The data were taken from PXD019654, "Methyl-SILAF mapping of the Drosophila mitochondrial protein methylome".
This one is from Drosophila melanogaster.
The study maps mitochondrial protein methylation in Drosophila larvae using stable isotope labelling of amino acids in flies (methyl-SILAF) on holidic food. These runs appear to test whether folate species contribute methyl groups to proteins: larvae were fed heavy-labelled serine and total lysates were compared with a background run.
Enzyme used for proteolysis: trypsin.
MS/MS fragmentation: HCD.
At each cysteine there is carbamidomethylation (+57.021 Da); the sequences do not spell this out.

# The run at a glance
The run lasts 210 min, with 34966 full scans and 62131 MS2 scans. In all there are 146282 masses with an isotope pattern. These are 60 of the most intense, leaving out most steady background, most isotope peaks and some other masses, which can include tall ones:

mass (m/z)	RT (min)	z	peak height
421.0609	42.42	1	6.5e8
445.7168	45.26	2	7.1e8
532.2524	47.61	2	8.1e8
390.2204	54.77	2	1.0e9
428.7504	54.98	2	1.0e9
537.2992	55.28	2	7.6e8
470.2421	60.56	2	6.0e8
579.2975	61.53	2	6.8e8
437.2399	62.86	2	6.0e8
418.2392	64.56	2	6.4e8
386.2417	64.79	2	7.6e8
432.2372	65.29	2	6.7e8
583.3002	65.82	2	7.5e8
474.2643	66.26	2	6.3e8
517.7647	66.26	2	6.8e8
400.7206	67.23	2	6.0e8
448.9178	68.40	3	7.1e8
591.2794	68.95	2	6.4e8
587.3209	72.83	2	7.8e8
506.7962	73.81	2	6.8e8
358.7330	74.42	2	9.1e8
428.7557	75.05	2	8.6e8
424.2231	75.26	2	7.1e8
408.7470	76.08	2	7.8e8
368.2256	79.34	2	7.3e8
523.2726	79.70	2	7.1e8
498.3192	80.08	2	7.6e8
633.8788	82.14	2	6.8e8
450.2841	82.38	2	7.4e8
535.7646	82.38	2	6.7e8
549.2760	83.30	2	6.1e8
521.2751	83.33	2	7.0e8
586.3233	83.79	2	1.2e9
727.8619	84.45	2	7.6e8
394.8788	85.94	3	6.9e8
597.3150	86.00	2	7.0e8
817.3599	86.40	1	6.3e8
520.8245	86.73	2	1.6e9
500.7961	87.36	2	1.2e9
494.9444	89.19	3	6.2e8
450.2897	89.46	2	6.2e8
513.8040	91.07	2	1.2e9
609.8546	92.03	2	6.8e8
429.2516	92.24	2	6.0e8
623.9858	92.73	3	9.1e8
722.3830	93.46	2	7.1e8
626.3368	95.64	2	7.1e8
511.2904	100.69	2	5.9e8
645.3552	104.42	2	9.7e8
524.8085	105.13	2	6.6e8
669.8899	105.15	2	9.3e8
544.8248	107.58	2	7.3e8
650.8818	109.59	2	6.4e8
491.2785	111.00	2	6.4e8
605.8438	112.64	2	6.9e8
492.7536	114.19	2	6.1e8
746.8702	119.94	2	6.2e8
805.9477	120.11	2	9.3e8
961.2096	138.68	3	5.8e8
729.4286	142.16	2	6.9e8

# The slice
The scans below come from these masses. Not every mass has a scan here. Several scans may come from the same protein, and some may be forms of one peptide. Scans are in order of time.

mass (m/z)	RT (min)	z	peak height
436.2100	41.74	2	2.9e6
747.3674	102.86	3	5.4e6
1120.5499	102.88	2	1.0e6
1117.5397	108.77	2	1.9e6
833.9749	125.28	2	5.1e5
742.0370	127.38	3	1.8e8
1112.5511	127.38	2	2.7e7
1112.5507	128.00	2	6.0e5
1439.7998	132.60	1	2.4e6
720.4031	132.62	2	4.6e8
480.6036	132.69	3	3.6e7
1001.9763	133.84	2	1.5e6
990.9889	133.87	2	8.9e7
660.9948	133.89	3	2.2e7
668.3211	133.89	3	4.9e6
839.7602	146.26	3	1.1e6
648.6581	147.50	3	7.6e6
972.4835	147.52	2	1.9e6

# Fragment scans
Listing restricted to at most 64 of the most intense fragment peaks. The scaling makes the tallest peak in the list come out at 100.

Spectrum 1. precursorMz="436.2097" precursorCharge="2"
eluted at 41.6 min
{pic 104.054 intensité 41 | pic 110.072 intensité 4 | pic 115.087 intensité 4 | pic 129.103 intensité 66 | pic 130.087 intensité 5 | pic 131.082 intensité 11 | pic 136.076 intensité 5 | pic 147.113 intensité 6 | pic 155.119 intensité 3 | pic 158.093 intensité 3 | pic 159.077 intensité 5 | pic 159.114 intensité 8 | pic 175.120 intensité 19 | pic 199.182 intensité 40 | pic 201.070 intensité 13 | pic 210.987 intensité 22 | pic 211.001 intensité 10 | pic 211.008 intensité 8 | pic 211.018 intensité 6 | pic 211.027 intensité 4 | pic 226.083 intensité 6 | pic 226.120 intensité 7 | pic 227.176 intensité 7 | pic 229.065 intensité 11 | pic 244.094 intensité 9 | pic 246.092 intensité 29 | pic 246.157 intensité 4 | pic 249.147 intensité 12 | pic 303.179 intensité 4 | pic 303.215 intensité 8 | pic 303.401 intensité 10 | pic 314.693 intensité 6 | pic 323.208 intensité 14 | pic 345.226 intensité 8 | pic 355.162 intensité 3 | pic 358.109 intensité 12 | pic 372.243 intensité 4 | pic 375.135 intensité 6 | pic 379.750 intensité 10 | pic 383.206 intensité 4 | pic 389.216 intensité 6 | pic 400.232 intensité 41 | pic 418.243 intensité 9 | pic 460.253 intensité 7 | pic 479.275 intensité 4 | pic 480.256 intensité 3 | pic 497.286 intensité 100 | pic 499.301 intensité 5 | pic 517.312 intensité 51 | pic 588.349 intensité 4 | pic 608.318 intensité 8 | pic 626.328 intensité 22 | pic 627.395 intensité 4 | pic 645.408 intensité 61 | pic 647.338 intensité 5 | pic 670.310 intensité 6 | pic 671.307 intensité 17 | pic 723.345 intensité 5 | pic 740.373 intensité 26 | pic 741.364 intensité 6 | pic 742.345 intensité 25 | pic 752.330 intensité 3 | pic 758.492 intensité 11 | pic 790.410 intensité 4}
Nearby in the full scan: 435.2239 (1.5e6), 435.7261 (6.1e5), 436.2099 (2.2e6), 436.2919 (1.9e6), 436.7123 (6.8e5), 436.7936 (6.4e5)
Peak annotations:
  175.120 y1
  246.157 y2
  303.179 y3
  400.232 y4
  497.286 y5
  249.147 y5^2+
  626.328 y6
  740.373 y7
  246.092 b2
  375.135 b3
  158.093 y1-17
  383.206 y4-17
  480.256 y5-17
  608.318 y6-18
  723.345 y7-17
  229.065 b2-17
  358.109 b3-17
  226.120 int PGA
  104.054 Imm-M
Putative peptide: MNEPPGAR
ID confidence: very high

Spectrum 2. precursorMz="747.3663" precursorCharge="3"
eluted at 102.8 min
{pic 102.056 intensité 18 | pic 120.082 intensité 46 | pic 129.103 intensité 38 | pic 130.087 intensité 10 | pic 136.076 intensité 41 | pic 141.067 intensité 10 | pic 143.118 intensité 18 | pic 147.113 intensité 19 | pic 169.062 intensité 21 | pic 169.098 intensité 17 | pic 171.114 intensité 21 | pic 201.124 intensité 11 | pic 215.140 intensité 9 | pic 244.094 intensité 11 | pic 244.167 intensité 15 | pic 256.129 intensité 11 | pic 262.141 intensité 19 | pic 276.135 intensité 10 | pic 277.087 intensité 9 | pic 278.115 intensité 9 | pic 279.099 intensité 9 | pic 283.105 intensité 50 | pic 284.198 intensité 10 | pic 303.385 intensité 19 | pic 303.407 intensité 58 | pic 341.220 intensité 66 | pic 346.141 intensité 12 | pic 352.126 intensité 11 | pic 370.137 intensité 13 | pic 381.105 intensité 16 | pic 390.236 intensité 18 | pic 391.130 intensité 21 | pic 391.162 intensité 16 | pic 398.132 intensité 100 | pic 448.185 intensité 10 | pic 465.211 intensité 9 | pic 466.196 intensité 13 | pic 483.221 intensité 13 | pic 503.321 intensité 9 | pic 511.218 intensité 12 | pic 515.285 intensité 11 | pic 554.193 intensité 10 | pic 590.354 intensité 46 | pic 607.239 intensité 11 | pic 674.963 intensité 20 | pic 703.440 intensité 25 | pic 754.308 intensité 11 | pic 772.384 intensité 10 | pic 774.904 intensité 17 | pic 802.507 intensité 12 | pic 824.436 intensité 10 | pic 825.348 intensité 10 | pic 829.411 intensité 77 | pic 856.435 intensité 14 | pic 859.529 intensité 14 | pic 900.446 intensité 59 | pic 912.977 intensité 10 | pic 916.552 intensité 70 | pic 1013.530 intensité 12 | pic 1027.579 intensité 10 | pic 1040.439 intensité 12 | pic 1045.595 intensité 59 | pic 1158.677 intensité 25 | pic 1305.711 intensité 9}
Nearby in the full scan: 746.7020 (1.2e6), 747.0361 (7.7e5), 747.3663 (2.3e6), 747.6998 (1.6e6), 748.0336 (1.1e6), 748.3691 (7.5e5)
Peak annotations:
  147.113 y1
  262.141 y2
  390.236 y3
  503.321 y4
  590.354 y5
  703.440 y6
  802.507 y7
  859.529 y8
  916.552 y9
  1045.595 y10
  1158.677 y11
  1305.711 y12
  774.904 y14^2+
  856.435 y15^2+
  912.977 y16^2+
  129.103 y1-18
  130.087 y1-17
  1027.579 y10-18
  824.436 y15-64^2+
  169.062 b2-18
  283.105 b3-18
  398.132 b4-18
  511.218 b5-18
  102.056 a1
  201.124 int IS
  244.094 int NE
  277.087 int EM(ox)
  278.115 int YN
  391.130 int NEM(ox)
  554.193 int YNEM(ox)
  136.076 Imm-Y
Putative peptide: EGNDLYNEM(ox)IEGGVISLKDK
ID confidence: very high

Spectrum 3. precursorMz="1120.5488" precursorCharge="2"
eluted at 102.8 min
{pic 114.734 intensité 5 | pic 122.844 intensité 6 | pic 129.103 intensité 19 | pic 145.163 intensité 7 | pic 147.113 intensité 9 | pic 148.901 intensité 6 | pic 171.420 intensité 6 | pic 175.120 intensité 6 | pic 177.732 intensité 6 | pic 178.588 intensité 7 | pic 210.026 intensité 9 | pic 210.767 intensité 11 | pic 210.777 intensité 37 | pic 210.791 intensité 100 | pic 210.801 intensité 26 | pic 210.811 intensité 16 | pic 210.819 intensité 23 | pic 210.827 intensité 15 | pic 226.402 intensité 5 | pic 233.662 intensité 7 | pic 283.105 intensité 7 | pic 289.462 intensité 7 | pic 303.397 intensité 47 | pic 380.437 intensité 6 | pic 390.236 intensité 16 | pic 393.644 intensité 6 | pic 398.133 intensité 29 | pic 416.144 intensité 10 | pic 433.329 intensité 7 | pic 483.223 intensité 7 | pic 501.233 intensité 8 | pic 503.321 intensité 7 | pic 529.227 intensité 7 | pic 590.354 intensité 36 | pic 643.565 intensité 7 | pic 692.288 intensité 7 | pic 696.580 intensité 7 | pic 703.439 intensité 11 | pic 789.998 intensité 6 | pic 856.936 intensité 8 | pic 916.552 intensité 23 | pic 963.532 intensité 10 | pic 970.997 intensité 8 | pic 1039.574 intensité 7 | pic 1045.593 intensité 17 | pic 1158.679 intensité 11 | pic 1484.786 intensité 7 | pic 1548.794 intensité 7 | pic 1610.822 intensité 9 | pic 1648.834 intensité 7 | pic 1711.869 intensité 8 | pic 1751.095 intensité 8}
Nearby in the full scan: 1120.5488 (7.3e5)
The same neutral mass as scan 2, at another charge and at about the same time. Recurring here: that scan's y1, y3, y4, y5, y6, y9, y10 and y11.
Peak annotations:
  147.113 y1
  390.236 y3
  503.321 y4
  590.354 y5
  703.439 y6
  916.552 y9
  1045.593 y10
  1158.679 y11
  1548.794 y14
  1711.869 y15
  416.144 b4
  529.227 b5
  692.288 b6
  129.103 y1-18
  283.105 b3-18
  398.133 b4-18
  501.233 a5
Putative peptide: EGNDLYNEM(ox)IEGGVISLKDK
ID confidence: very high

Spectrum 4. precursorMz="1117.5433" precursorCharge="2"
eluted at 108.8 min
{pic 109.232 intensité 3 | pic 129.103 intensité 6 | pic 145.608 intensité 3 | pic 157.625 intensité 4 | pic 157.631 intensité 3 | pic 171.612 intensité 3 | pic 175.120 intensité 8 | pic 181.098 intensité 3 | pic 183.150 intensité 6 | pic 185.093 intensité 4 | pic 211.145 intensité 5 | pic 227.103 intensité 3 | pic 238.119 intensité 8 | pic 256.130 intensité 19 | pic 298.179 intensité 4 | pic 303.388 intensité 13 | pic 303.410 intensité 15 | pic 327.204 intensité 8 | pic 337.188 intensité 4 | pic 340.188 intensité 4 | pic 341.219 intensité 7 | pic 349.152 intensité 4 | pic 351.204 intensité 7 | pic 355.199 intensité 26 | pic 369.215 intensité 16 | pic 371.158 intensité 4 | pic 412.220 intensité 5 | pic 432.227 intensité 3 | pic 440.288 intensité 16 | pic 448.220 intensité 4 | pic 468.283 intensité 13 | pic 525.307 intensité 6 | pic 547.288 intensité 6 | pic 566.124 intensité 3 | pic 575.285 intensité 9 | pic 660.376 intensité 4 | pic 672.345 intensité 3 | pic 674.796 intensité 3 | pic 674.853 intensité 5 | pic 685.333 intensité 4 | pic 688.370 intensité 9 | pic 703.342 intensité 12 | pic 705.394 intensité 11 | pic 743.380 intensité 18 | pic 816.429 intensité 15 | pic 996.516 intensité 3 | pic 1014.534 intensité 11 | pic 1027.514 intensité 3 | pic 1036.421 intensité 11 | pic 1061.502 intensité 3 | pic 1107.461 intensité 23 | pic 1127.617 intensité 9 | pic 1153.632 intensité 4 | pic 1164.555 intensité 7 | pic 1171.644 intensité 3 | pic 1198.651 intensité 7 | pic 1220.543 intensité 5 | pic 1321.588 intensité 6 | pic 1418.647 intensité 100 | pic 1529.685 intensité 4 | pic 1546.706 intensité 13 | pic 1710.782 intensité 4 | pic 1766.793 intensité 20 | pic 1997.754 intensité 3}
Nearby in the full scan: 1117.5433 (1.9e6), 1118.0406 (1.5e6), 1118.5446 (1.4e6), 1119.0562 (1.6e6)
Peak annotations:
  175.120 y1
  1036.421 y9
  1107.461 y10
  1220.543 y11
  1321.588 y12
  1418.647 y13
  1546.706 y14
  1766.793 y16
  211.145 b2
  298.179 b3
  369.215 b4
  468.283 b5
  525.307 b6
  688.370 b7
  816.429 b8
  1014.534 b10
  1127.617 b11
  1198.651 b12
  1529.685 y14-17
  351.204 b4-18
  996.516 b10-18
  183.150 a2
  341.219 a4
  440.288 a5
  660.376 a7
  185.093 int PS
  238.119 int PSA-18
  256.130 int PSA
  349.152 int GYQ
  355.199 int PSAV
  412.220 int PSAVG
  448.220 int VGYQ
  575.285 int PSAVGY
Putative peptide: IPSAVGYQPTLATD(-h2o)MGSMQER
ID confidence: low
Close rivals: IPSAVGYQPTLAT(-h2o)DMGSMQER [very low]; IPSAVGYQPTLATDMGS(-h2o)MQER [very low]
Positional isomers that this scan does not fully resolve.

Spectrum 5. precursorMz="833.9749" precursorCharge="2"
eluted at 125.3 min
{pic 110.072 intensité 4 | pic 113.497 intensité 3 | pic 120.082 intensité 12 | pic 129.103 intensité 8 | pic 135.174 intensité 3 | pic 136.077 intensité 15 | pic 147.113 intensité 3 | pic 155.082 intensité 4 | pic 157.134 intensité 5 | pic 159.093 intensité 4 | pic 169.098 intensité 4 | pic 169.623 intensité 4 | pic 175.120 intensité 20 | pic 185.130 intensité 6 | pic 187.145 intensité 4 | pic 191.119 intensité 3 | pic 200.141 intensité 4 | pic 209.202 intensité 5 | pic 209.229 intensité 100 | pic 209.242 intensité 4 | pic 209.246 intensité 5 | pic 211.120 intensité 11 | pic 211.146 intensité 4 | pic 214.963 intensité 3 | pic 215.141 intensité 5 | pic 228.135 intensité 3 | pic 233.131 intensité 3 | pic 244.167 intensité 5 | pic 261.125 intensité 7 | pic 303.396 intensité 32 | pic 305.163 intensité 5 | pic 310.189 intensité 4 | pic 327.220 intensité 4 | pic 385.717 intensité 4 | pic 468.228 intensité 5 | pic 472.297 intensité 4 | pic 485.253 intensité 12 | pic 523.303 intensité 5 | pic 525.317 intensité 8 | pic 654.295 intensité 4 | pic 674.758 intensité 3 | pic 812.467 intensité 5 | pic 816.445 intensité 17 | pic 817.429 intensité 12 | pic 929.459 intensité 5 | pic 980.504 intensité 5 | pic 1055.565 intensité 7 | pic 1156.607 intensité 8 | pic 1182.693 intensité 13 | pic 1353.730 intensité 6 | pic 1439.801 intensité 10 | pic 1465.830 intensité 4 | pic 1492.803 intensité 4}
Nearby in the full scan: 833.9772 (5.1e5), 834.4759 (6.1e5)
Peak annotations:
  175.120 y1
  485.253 y3
  1055.565 y9
  1156.607 y10
  1439.801 y13
  327.220 b3
  1182.693 b12
  305.163 y2-17
  468.228 y3-17
  211.120 b2-17
  310.189 b3-17
  120.082 Imm-F
  136.077 Imm-Y
Putative peptide: ARVALTGLTVAEYFR
ID confidence: high

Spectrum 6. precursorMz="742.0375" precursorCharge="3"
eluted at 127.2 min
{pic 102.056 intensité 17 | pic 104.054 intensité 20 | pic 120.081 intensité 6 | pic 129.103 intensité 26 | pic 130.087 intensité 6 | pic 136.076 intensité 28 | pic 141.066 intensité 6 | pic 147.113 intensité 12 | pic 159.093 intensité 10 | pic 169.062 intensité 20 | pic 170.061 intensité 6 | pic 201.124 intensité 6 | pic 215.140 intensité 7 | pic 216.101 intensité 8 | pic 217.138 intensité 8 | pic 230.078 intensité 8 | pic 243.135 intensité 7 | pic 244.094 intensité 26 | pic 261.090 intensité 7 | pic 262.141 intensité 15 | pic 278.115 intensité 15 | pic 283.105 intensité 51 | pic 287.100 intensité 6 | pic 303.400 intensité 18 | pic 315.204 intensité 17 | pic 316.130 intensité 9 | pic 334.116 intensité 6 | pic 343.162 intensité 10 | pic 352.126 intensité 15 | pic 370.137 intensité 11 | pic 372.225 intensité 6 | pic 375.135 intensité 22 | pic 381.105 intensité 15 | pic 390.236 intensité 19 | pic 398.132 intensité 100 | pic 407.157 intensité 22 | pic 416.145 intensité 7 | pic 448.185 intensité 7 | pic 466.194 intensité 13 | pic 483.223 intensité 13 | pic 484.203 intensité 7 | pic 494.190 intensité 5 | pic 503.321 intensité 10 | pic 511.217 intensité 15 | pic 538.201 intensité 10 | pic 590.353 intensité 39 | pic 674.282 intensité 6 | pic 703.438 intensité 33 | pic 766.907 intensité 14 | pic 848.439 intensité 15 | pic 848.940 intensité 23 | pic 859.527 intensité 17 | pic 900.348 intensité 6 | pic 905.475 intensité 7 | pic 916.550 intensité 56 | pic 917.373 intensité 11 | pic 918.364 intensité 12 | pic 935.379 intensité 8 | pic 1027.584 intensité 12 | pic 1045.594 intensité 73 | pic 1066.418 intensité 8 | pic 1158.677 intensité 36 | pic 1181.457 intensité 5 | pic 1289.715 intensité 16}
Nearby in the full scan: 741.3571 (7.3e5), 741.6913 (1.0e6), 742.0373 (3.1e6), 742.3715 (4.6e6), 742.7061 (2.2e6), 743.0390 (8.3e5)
Against scan 2, the neutral mass is about 15.99 Da lighter. The peaks in common include scan 2's y3, y4, y5, y6, y8, y9, y10 and y11. Moved by the same mass, divided by the ion's charge: that scan's y12 to 1289.715, y14^2+ to 766.907, y15^2+ to 848.439.
Peak annotations:
  147.113 y1
  262.141 y2
  390.236 y3
  503.321 y4
  590.353 y5
  703.438 y6
  859.527 y8
  916.550 y9
  1045.594 y10
  1158.677 y11
  1289.715 y12
  766.907 y14^2+
  848.439 y15^2+
  416.145 b4
  935.379 b8
  1066.418 b9
  129.103 y1-18
  130.087 y1-17
  372.225 y3-18
  1027.584 y10-18
  169.062 b2-18
  283.105 b3-18
  398.132 b4-18
  511.217 b5-18
  674.282 b6-18
  917.373 b8-18
  102.056 a1
  201.124 int IS
  215.140 int IE-28
  216.101 int NE-28
  230.078 int ND
  243.135 int IE
  244.094 int NE
  261.090 int EM
  278.115 int YN
  287.100 int GND
  343.162 int NDL
  375.135 int NEM
  407.157 int YNE
  538.201 int YNEM
  104.054 Imm-M
  136.076 Imm-Y
  848.940 y15^2+ 13C
Putative peptide: EGNDLYNEMIEGGVISLKDK
ID confidence: very high

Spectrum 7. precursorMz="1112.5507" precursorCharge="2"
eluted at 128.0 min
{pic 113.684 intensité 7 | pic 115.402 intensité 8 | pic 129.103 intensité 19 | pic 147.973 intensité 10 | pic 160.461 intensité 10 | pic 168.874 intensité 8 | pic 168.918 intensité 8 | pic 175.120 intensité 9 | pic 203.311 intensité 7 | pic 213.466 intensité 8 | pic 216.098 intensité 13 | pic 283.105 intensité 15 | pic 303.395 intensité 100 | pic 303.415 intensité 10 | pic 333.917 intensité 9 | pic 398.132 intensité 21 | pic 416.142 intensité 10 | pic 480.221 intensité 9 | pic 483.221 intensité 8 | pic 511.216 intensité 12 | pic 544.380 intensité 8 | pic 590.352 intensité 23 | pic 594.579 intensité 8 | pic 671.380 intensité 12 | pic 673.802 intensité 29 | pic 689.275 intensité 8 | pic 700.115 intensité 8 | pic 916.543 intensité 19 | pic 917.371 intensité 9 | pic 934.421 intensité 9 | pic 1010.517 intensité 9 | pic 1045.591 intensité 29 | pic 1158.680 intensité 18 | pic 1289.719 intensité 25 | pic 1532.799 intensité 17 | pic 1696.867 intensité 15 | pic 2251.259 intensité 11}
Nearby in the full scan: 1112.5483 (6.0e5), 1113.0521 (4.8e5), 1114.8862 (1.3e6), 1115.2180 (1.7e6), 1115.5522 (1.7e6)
The same neutral mass as scan 6, at another charge. The peaks in common include scan 6's b4, y5, y9, y10, y11 and y12.
Peak annotations:
  590.352 y5
  916.543 y9
  1045.591 y10
  1158.680 y11
  1289.719 y12
  1532.799 y14
  416.142 b4
  129.103 y1-18
  1010.517 y18-18^2+
  283.105 b3-18
  398.132 b4-18
  511.216 b5-18
  917.371 b8-18
Putative peptide: EGNDLYNEMIEGGVISLKDK
ID confidence: high

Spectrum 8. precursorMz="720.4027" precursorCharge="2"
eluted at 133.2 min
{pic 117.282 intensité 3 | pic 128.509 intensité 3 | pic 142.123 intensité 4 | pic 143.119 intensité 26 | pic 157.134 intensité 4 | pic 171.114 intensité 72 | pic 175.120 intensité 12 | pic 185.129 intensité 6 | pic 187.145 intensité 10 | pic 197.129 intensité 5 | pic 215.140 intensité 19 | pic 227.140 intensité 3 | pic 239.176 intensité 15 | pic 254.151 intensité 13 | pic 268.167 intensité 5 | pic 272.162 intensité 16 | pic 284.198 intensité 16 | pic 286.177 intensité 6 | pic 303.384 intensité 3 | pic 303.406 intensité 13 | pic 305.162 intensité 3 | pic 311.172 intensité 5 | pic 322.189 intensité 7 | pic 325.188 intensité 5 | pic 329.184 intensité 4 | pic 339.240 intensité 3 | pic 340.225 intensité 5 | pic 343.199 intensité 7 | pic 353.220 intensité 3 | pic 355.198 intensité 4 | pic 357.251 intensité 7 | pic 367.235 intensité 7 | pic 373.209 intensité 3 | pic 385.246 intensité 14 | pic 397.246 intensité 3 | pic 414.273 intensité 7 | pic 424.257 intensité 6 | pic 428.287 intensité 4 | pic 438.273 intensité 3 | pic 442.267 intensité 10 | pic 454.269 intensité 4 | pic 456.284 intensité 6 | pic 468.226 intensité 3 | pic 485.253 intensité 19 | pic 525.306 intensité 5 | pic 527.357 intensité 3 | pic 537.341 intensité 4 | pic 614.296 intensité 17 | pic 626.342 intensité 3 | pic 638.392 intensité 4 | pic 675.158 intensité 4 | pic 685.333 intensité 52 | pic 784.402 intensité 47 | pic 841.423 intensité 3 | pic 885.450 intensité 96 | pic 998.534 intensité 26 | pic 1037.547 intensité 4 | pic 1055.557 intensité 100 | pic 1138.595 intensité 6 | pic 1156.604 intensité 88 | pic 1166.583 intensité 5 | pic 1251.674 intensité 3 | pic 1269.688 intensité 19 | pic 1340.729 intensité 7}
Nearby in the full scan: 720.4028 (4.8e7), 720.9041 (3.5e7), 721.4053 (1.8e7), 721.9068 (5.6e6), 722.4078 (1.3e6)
Compared with scan 5, the neutral mass is about 227.14 Da lighter. Shared peaks include that scan's y1, y3, y9 and y10.
Peak annotations:
  175.120 y1
  322.189 y2
  485.253 y3
  614.296 y4
  685.333 y5
  784.402 y6
  885.450 y7
  998.534 y8
  1055.557 y9
  1156.604 y10
  1269.688 y11
  1340.729 y12
  171.114 b2
  284.198 b3
  385.246 b4
  442.267 b5
  305.162 y2-17
  468.226 y3-17
  1037.547 y9-18
  1138.595 y10-18
  1251.674 y11-18
  626.342 y11-18^2+
  367.235 b4-18
  424.257 b5-18
  537.341 b6-18
  638.392 b7-18
  143.119 a2
  357.251 a4
  414.273 a5
  157.134 int AL-28
  185.129 int AL
  187.145 int LT-28
  197.129 int LT-18
  215.140 int LT
  254.151 int LTG-18
  268.167 int ALT-18
  272.162 int LTG
  286.177 int ALT
  343.199 int ALTG
  373.209 int TGLT
Putative peptide: VALTGLTVAEYFR
ID confidence: very high

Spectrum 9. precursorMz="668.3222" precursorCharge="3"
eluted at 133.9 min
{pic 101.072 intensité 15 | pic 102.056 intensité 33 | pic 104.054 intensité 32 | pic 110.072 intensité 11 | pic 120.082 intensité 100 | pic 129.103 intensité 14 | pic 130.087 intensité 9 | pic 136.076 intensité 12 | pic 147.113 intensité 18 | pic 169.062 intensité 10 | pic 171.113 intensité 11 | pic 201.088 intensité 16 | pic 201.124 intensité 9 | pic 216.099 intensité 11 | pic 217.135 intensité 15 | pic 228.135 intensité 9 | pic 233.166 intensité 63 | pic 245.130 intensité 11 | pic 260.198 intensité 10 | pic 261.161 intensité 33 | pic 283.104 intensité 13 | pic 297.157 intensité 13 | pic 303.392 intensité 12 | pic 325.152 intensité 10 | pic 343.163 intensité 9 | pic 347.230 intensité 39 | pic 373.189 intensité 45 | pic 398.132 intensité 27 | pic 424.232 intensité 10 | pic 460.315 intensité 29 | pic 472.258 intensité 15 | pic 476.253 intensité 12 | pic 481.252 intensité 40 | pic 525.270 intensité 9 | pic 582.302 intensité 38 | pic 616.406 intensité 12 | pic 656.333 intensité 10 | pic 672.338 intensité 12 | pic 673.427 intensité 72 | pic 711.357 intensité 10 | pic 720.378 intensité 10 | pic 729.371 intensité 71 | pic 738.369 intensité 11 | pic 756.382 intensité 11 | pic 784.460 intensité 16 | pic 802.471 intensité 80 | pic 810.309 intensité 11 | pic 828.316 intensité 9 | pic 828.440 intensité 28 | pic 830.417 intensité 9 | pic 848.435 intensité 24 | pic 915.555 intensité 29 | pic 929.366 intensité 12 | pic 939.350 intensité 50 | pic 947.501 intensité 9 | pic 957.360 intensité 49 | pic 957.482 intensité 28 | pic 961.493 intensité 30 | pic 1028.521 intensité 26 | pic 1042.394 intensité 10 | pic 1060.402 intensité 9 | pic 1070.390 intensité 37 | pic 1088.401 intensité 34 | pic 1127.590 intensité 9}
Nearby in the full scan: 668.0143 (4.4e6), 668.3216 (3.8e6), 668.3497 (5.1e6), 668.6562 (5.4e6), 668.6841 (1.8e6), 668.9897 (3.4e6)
Peak annotations:
  147.113 y1
  260.198 y2
  347.230 y3
  460.315 y4
  616.406 y6
  673.427 y7
  802.471 y8
  915.555 y9
  656.333 y12^2+
  957.360 b8
  1088.401 b9
  129.103 y1-18
  130.087 y1-17
  784.460 y8-18
  169.062 b2-18
  283.104 b3-18
  398.132 b4-18
  939.350 b8-18
  1070.390 b9-18
  102.056 a1
  929.366 a8
  1060.402 a9
  201.124 int IS
  343.163 int NDL
  104.054 Imm-M
  136.076 Imm-Y
Putative peptide: EGNDLYNEMIEGGVISLK with a sodium ion in place of a proton (+21.982 Da) (unlocalised)
ID confidence: high

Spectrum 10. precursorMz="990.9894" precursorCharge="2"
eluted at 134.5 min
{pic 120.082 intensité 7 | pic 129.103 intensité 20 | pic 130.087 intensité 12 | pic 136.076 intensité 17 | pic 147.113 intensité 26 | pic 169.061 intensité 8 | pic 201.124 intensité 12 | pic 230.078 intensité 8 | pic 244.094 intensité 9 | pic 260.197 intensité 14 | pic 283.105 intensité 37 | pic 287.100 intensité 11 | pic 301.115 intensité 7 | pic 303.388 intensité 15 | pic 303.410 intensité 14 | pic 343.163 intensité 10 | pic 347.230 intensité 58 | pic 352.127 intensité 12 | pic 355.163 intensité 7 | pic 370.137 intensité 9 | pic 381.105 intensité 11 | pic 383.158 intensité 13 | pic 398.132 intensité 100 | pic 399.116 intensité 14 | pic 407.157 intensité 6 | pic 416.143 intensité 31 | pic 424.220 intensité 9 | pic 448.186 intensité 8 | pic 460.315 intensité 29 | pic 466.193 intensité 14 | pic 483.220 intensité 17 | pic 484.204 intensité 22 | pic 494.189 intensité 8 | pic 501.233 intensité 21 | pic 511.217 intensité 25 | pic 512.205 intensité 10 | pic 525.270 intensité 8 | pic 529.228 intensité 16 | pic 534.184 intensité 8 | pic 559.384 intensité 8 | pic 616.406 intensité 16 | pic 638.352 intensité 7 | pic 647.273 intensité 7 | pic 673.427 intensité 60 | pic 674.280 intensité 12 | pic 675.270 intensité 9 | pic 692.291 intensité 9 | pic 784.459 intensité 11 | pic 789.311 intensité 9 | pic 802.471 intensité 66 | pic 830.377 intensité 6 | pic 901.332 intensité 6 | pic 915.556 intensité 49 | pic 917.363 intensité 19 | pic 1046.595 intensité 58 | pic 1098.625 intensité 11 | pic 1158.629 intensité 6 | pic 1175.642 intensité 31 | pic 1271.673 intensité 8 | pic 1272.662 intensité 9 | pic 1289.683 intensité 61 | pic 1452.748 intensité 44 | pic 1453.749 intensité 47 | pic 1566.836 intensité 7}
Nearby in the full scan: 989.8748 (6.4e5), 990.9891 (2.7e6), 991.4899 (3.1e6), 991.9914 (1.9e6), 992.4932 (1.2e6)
Compared with scan 9, the neutral mass is about 21.98 Da lighter. The peaks in common include scan 9's y1, y2, y3, y4, y6, y7, y8 and y9.
Peak annotations:
  147.113 y1
  260.197 y2
  347.230 y3
  460.315 y4
  559.384 y5
  616.406 y6
  673.427 y7
  802.471 y8
  915.556 y9
  1046.595 y10
  1175.642 y11
  1289.683 y12
  1452.748 y13
  301.115 b3
  416.143 b4
  529.228 b5
  692.291 b6
  129.103 y1-18
  130.087 y1-17
  784.459 y8-18
  1271.673 y12-18
  1272.662 y12-17
  169.061 b2-18
  283.105 b3-18
  398.132 b4-18
  399.116 b4-17
  511.217 b5-18
  512.205 b5-17
  674.280 b6-18
  675.270 b6-17
  789.311 b7-17
  917.363 b8-18
  501.233 a5
  201.124 int IS
  230.078 int ND
  244.094 int NE
  287.100 int GND
  343.163 int NDL
  407.157 int YNE
  136.076 Imm-Y
  1453.749 y13 13C
Putative peptide: EGNDLYNEMIEGGVISLK
ID confidence: very high

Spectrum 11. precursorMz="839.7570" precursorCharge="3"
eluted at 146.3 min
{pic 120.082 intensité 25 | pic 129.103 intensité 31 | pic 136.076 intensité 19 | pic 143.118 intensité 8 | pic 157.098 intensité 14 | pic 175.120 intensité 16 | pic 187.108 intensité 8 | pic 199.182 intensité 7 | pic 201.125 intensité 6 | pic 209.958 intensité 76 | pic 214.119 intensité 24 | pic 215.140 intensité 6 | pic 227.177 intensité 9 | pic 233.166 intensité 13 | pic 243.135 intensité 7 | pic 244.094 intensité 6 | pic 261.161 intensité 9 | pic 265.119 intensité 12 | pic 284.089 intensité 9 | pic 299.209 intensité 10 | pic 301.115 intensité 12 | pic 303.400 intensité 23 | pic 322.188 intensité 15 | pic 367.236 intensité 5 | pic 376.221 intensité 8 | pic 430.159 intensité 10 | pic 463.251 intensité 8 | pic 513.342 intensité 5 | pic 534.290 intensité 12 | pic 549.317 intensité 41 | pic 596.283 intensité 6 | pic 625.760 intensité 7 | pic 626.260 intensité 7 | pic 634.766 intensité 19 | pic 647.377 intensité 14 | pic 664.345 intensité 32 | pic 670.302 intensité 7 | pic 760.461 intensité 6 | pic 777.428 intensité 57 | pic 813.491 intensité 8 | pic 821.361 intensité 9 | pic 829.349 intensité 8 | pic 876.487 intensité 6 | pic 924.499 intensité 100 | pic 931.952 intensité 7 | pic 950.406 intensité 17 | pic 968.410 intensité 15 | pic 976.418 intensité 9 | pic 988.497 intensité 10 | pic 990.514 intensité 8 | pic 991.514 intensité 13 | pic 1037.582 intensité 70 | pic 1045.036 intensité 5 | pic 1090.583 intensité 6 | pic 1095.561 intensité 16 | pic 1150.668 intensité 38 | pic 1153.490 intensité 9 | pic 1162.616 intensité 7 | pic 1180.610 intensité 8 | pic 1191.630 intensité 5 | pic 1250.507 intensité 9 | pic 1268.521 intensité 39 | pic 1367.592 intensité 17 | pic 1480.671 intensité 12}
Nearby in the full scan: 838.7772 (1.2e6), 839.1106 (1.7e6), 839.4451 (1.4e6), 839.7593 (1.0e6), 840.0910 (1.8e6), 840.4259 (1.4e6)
Peak annotations:
  175.120 y1
  322.188 y2
  549.317 y4
  664.345 y5
  777.428 y6
  924.499 y7
  1037.582 y8
  1150.668 y9
  596.283 b4
  968.410 b7
  1153.490 b9
  1268.521 b10
  634.766 b10^2+
  1367.592 b11
  1480.671 b12
  821.361 b6-18
  950.406 b7-18
  1250.507 b10-18
  625.760 b10-18^2+
  265.119 a2
  199.182 int LL-28
  227.177 int LL
  233.166 int LF-28
  244.094 int DQ
  261.161 int LF
  301.115 int GQD
  430.159 int DQEG
  120.082 Imm-F
  136.076 Imm-Y
  626.260 b10-18^2+ 13C
Putative peptide: EYFRDQEGQDVLLFIDNIFR
ID confidence: very high

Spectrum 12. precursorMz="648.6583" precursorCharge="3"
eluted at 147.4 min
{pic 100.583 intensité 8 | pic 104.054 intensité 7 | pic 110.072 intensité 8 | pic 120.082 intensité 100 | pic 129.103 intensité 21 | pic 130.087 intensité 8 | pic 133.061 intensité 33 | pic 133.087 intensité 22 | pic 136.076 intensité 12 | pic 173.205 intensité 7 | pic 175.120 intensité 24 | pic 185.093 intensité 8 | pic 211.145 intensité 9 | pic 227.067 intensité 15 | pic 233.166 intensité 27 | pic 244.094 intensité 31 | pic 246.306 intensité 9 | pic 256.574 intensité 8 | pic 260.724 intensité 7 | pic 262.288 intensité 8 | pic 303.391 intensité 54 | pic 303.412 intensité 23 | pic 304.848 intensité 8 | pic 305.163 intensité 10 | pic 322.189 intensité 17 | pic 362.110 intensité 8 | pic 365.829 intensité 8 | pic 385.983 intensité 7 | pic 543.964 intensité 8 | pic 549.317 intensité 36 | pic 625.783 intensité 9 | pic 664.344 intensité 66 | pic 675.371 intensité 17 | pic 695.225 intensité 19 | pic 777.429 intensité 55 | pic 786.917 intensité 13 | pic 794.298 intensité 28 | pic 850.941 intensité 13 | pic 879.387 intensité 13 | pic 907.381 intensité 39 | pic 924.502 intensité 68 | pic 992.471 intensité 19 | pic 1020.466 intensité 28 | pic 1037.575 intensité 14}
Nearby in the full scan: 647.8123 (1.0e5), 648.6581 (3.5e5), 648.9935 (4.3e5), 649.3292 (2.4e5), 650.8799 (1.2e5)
Relative to scan 11, the neutral mass is about 573.30 Da lighter. Shared peaks include scan 11's y1, y2, y4, y5, y6, y7 and y8. Shifted by that mass: that scan's b10 to 695.225 (b6 here), b11 to 794.298 (b7 here), b12 to 907.381 (b8 here).
Peak annotations:
  175.120 y1
  322.189 y2
  549.317 y4
  664.344 y5
  777.429 y6
  924.502 y7
  1037.575 y8
  850.941 y14^2+
  244.094 b2
  695.225 b6
  794.298 b7
  907.381 b8
  1020.466 b9
  305.163 y2-17
  227.067 b2-17
  879.387 a8
  992.471 a9
  120.082 Imm-F
Putative peptide: DQEGQDVLLFIDNIFR plus a sodium ion in place of a proton (+21.982 Da), site not determined
ID confidence: high

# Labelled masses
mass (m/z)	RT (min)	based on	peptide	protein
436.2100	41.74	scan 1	MNEPPGAR	ATPsynbeta
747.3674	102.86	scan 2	EGNDLYNEM(ox)IEGGVISLKDK	ATPsynbeta
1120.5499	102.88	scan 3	EGNDLYNEM(ox)IEGGVISLKDK	ATPsynbeta
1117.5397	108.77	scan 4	IPSAVGYQPTLATD(-h2o)MGSMQER (site uncertain)	ATPsynbeta
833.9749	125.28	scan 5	ARVALTGLTVAEYFR	ATPsynbeta
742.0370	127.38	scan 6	EGNDLYNEMIEGGVISLKDK	ATPsynbeta
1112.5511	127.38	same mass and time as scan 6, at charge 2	EGNDLYNEMIEGGVISLKDK	ATPsynbeta
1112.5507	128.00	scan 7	EGNDLYNEMIEGGVISLKDK	ATPsynbeta
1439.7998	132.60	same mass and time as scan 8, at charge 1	VALTGLTVAEYFR	ATPsynbeta
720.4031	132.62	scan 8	VALTGLTVAEYFR	ATPsynbeta
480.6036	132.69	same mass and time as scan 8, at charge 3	VALTGLTVAEYFR	ATPsynbeta
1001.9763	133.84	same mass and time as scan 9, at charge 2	EGNDLYNEMIEGGVISLK with a sodium ion in place of a proton (+21.982 Da); the site is not settled	ATPsynbeta
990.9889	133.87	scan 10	EGNDLYNEMIEGGVISLK	ATPsynbeta
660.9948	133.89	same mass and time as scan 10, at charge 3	EGNDLYNEMIEGGVISLK	ATPsynbeta
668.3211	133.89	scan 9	EGNDLYNEMIEGGVISLK with a sodium ion in place of a proton (+21.982 Da); the site is not settled	ATPsynbeta
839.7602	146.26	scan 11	EYFRDQEGQDVLLFIDNIFR	ATPsynbeta
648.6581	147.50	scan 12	DQEGQDVLLFIDNIFR, carrying a sodium ion in place of a proton (+21.982 Da) at an undetermined site	ATPsynbeta
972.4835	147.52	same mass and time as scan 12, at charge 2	DQEGQDVLLFIDNIFR with a sodium ion in place of a proton (+21.982 Da); the site is not settled	ATPsynbeta

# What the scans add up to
- Scans 1, 2, 3, 4, 5, 6, 7, 8, 9, 10, 11 and 12: 8 peptides of ATP synthase subunit beta, mitochondrial (ATPsynbeta, Q05825). These scans cover residues 219-238, 249-287 and 302-322 of its 505 residues.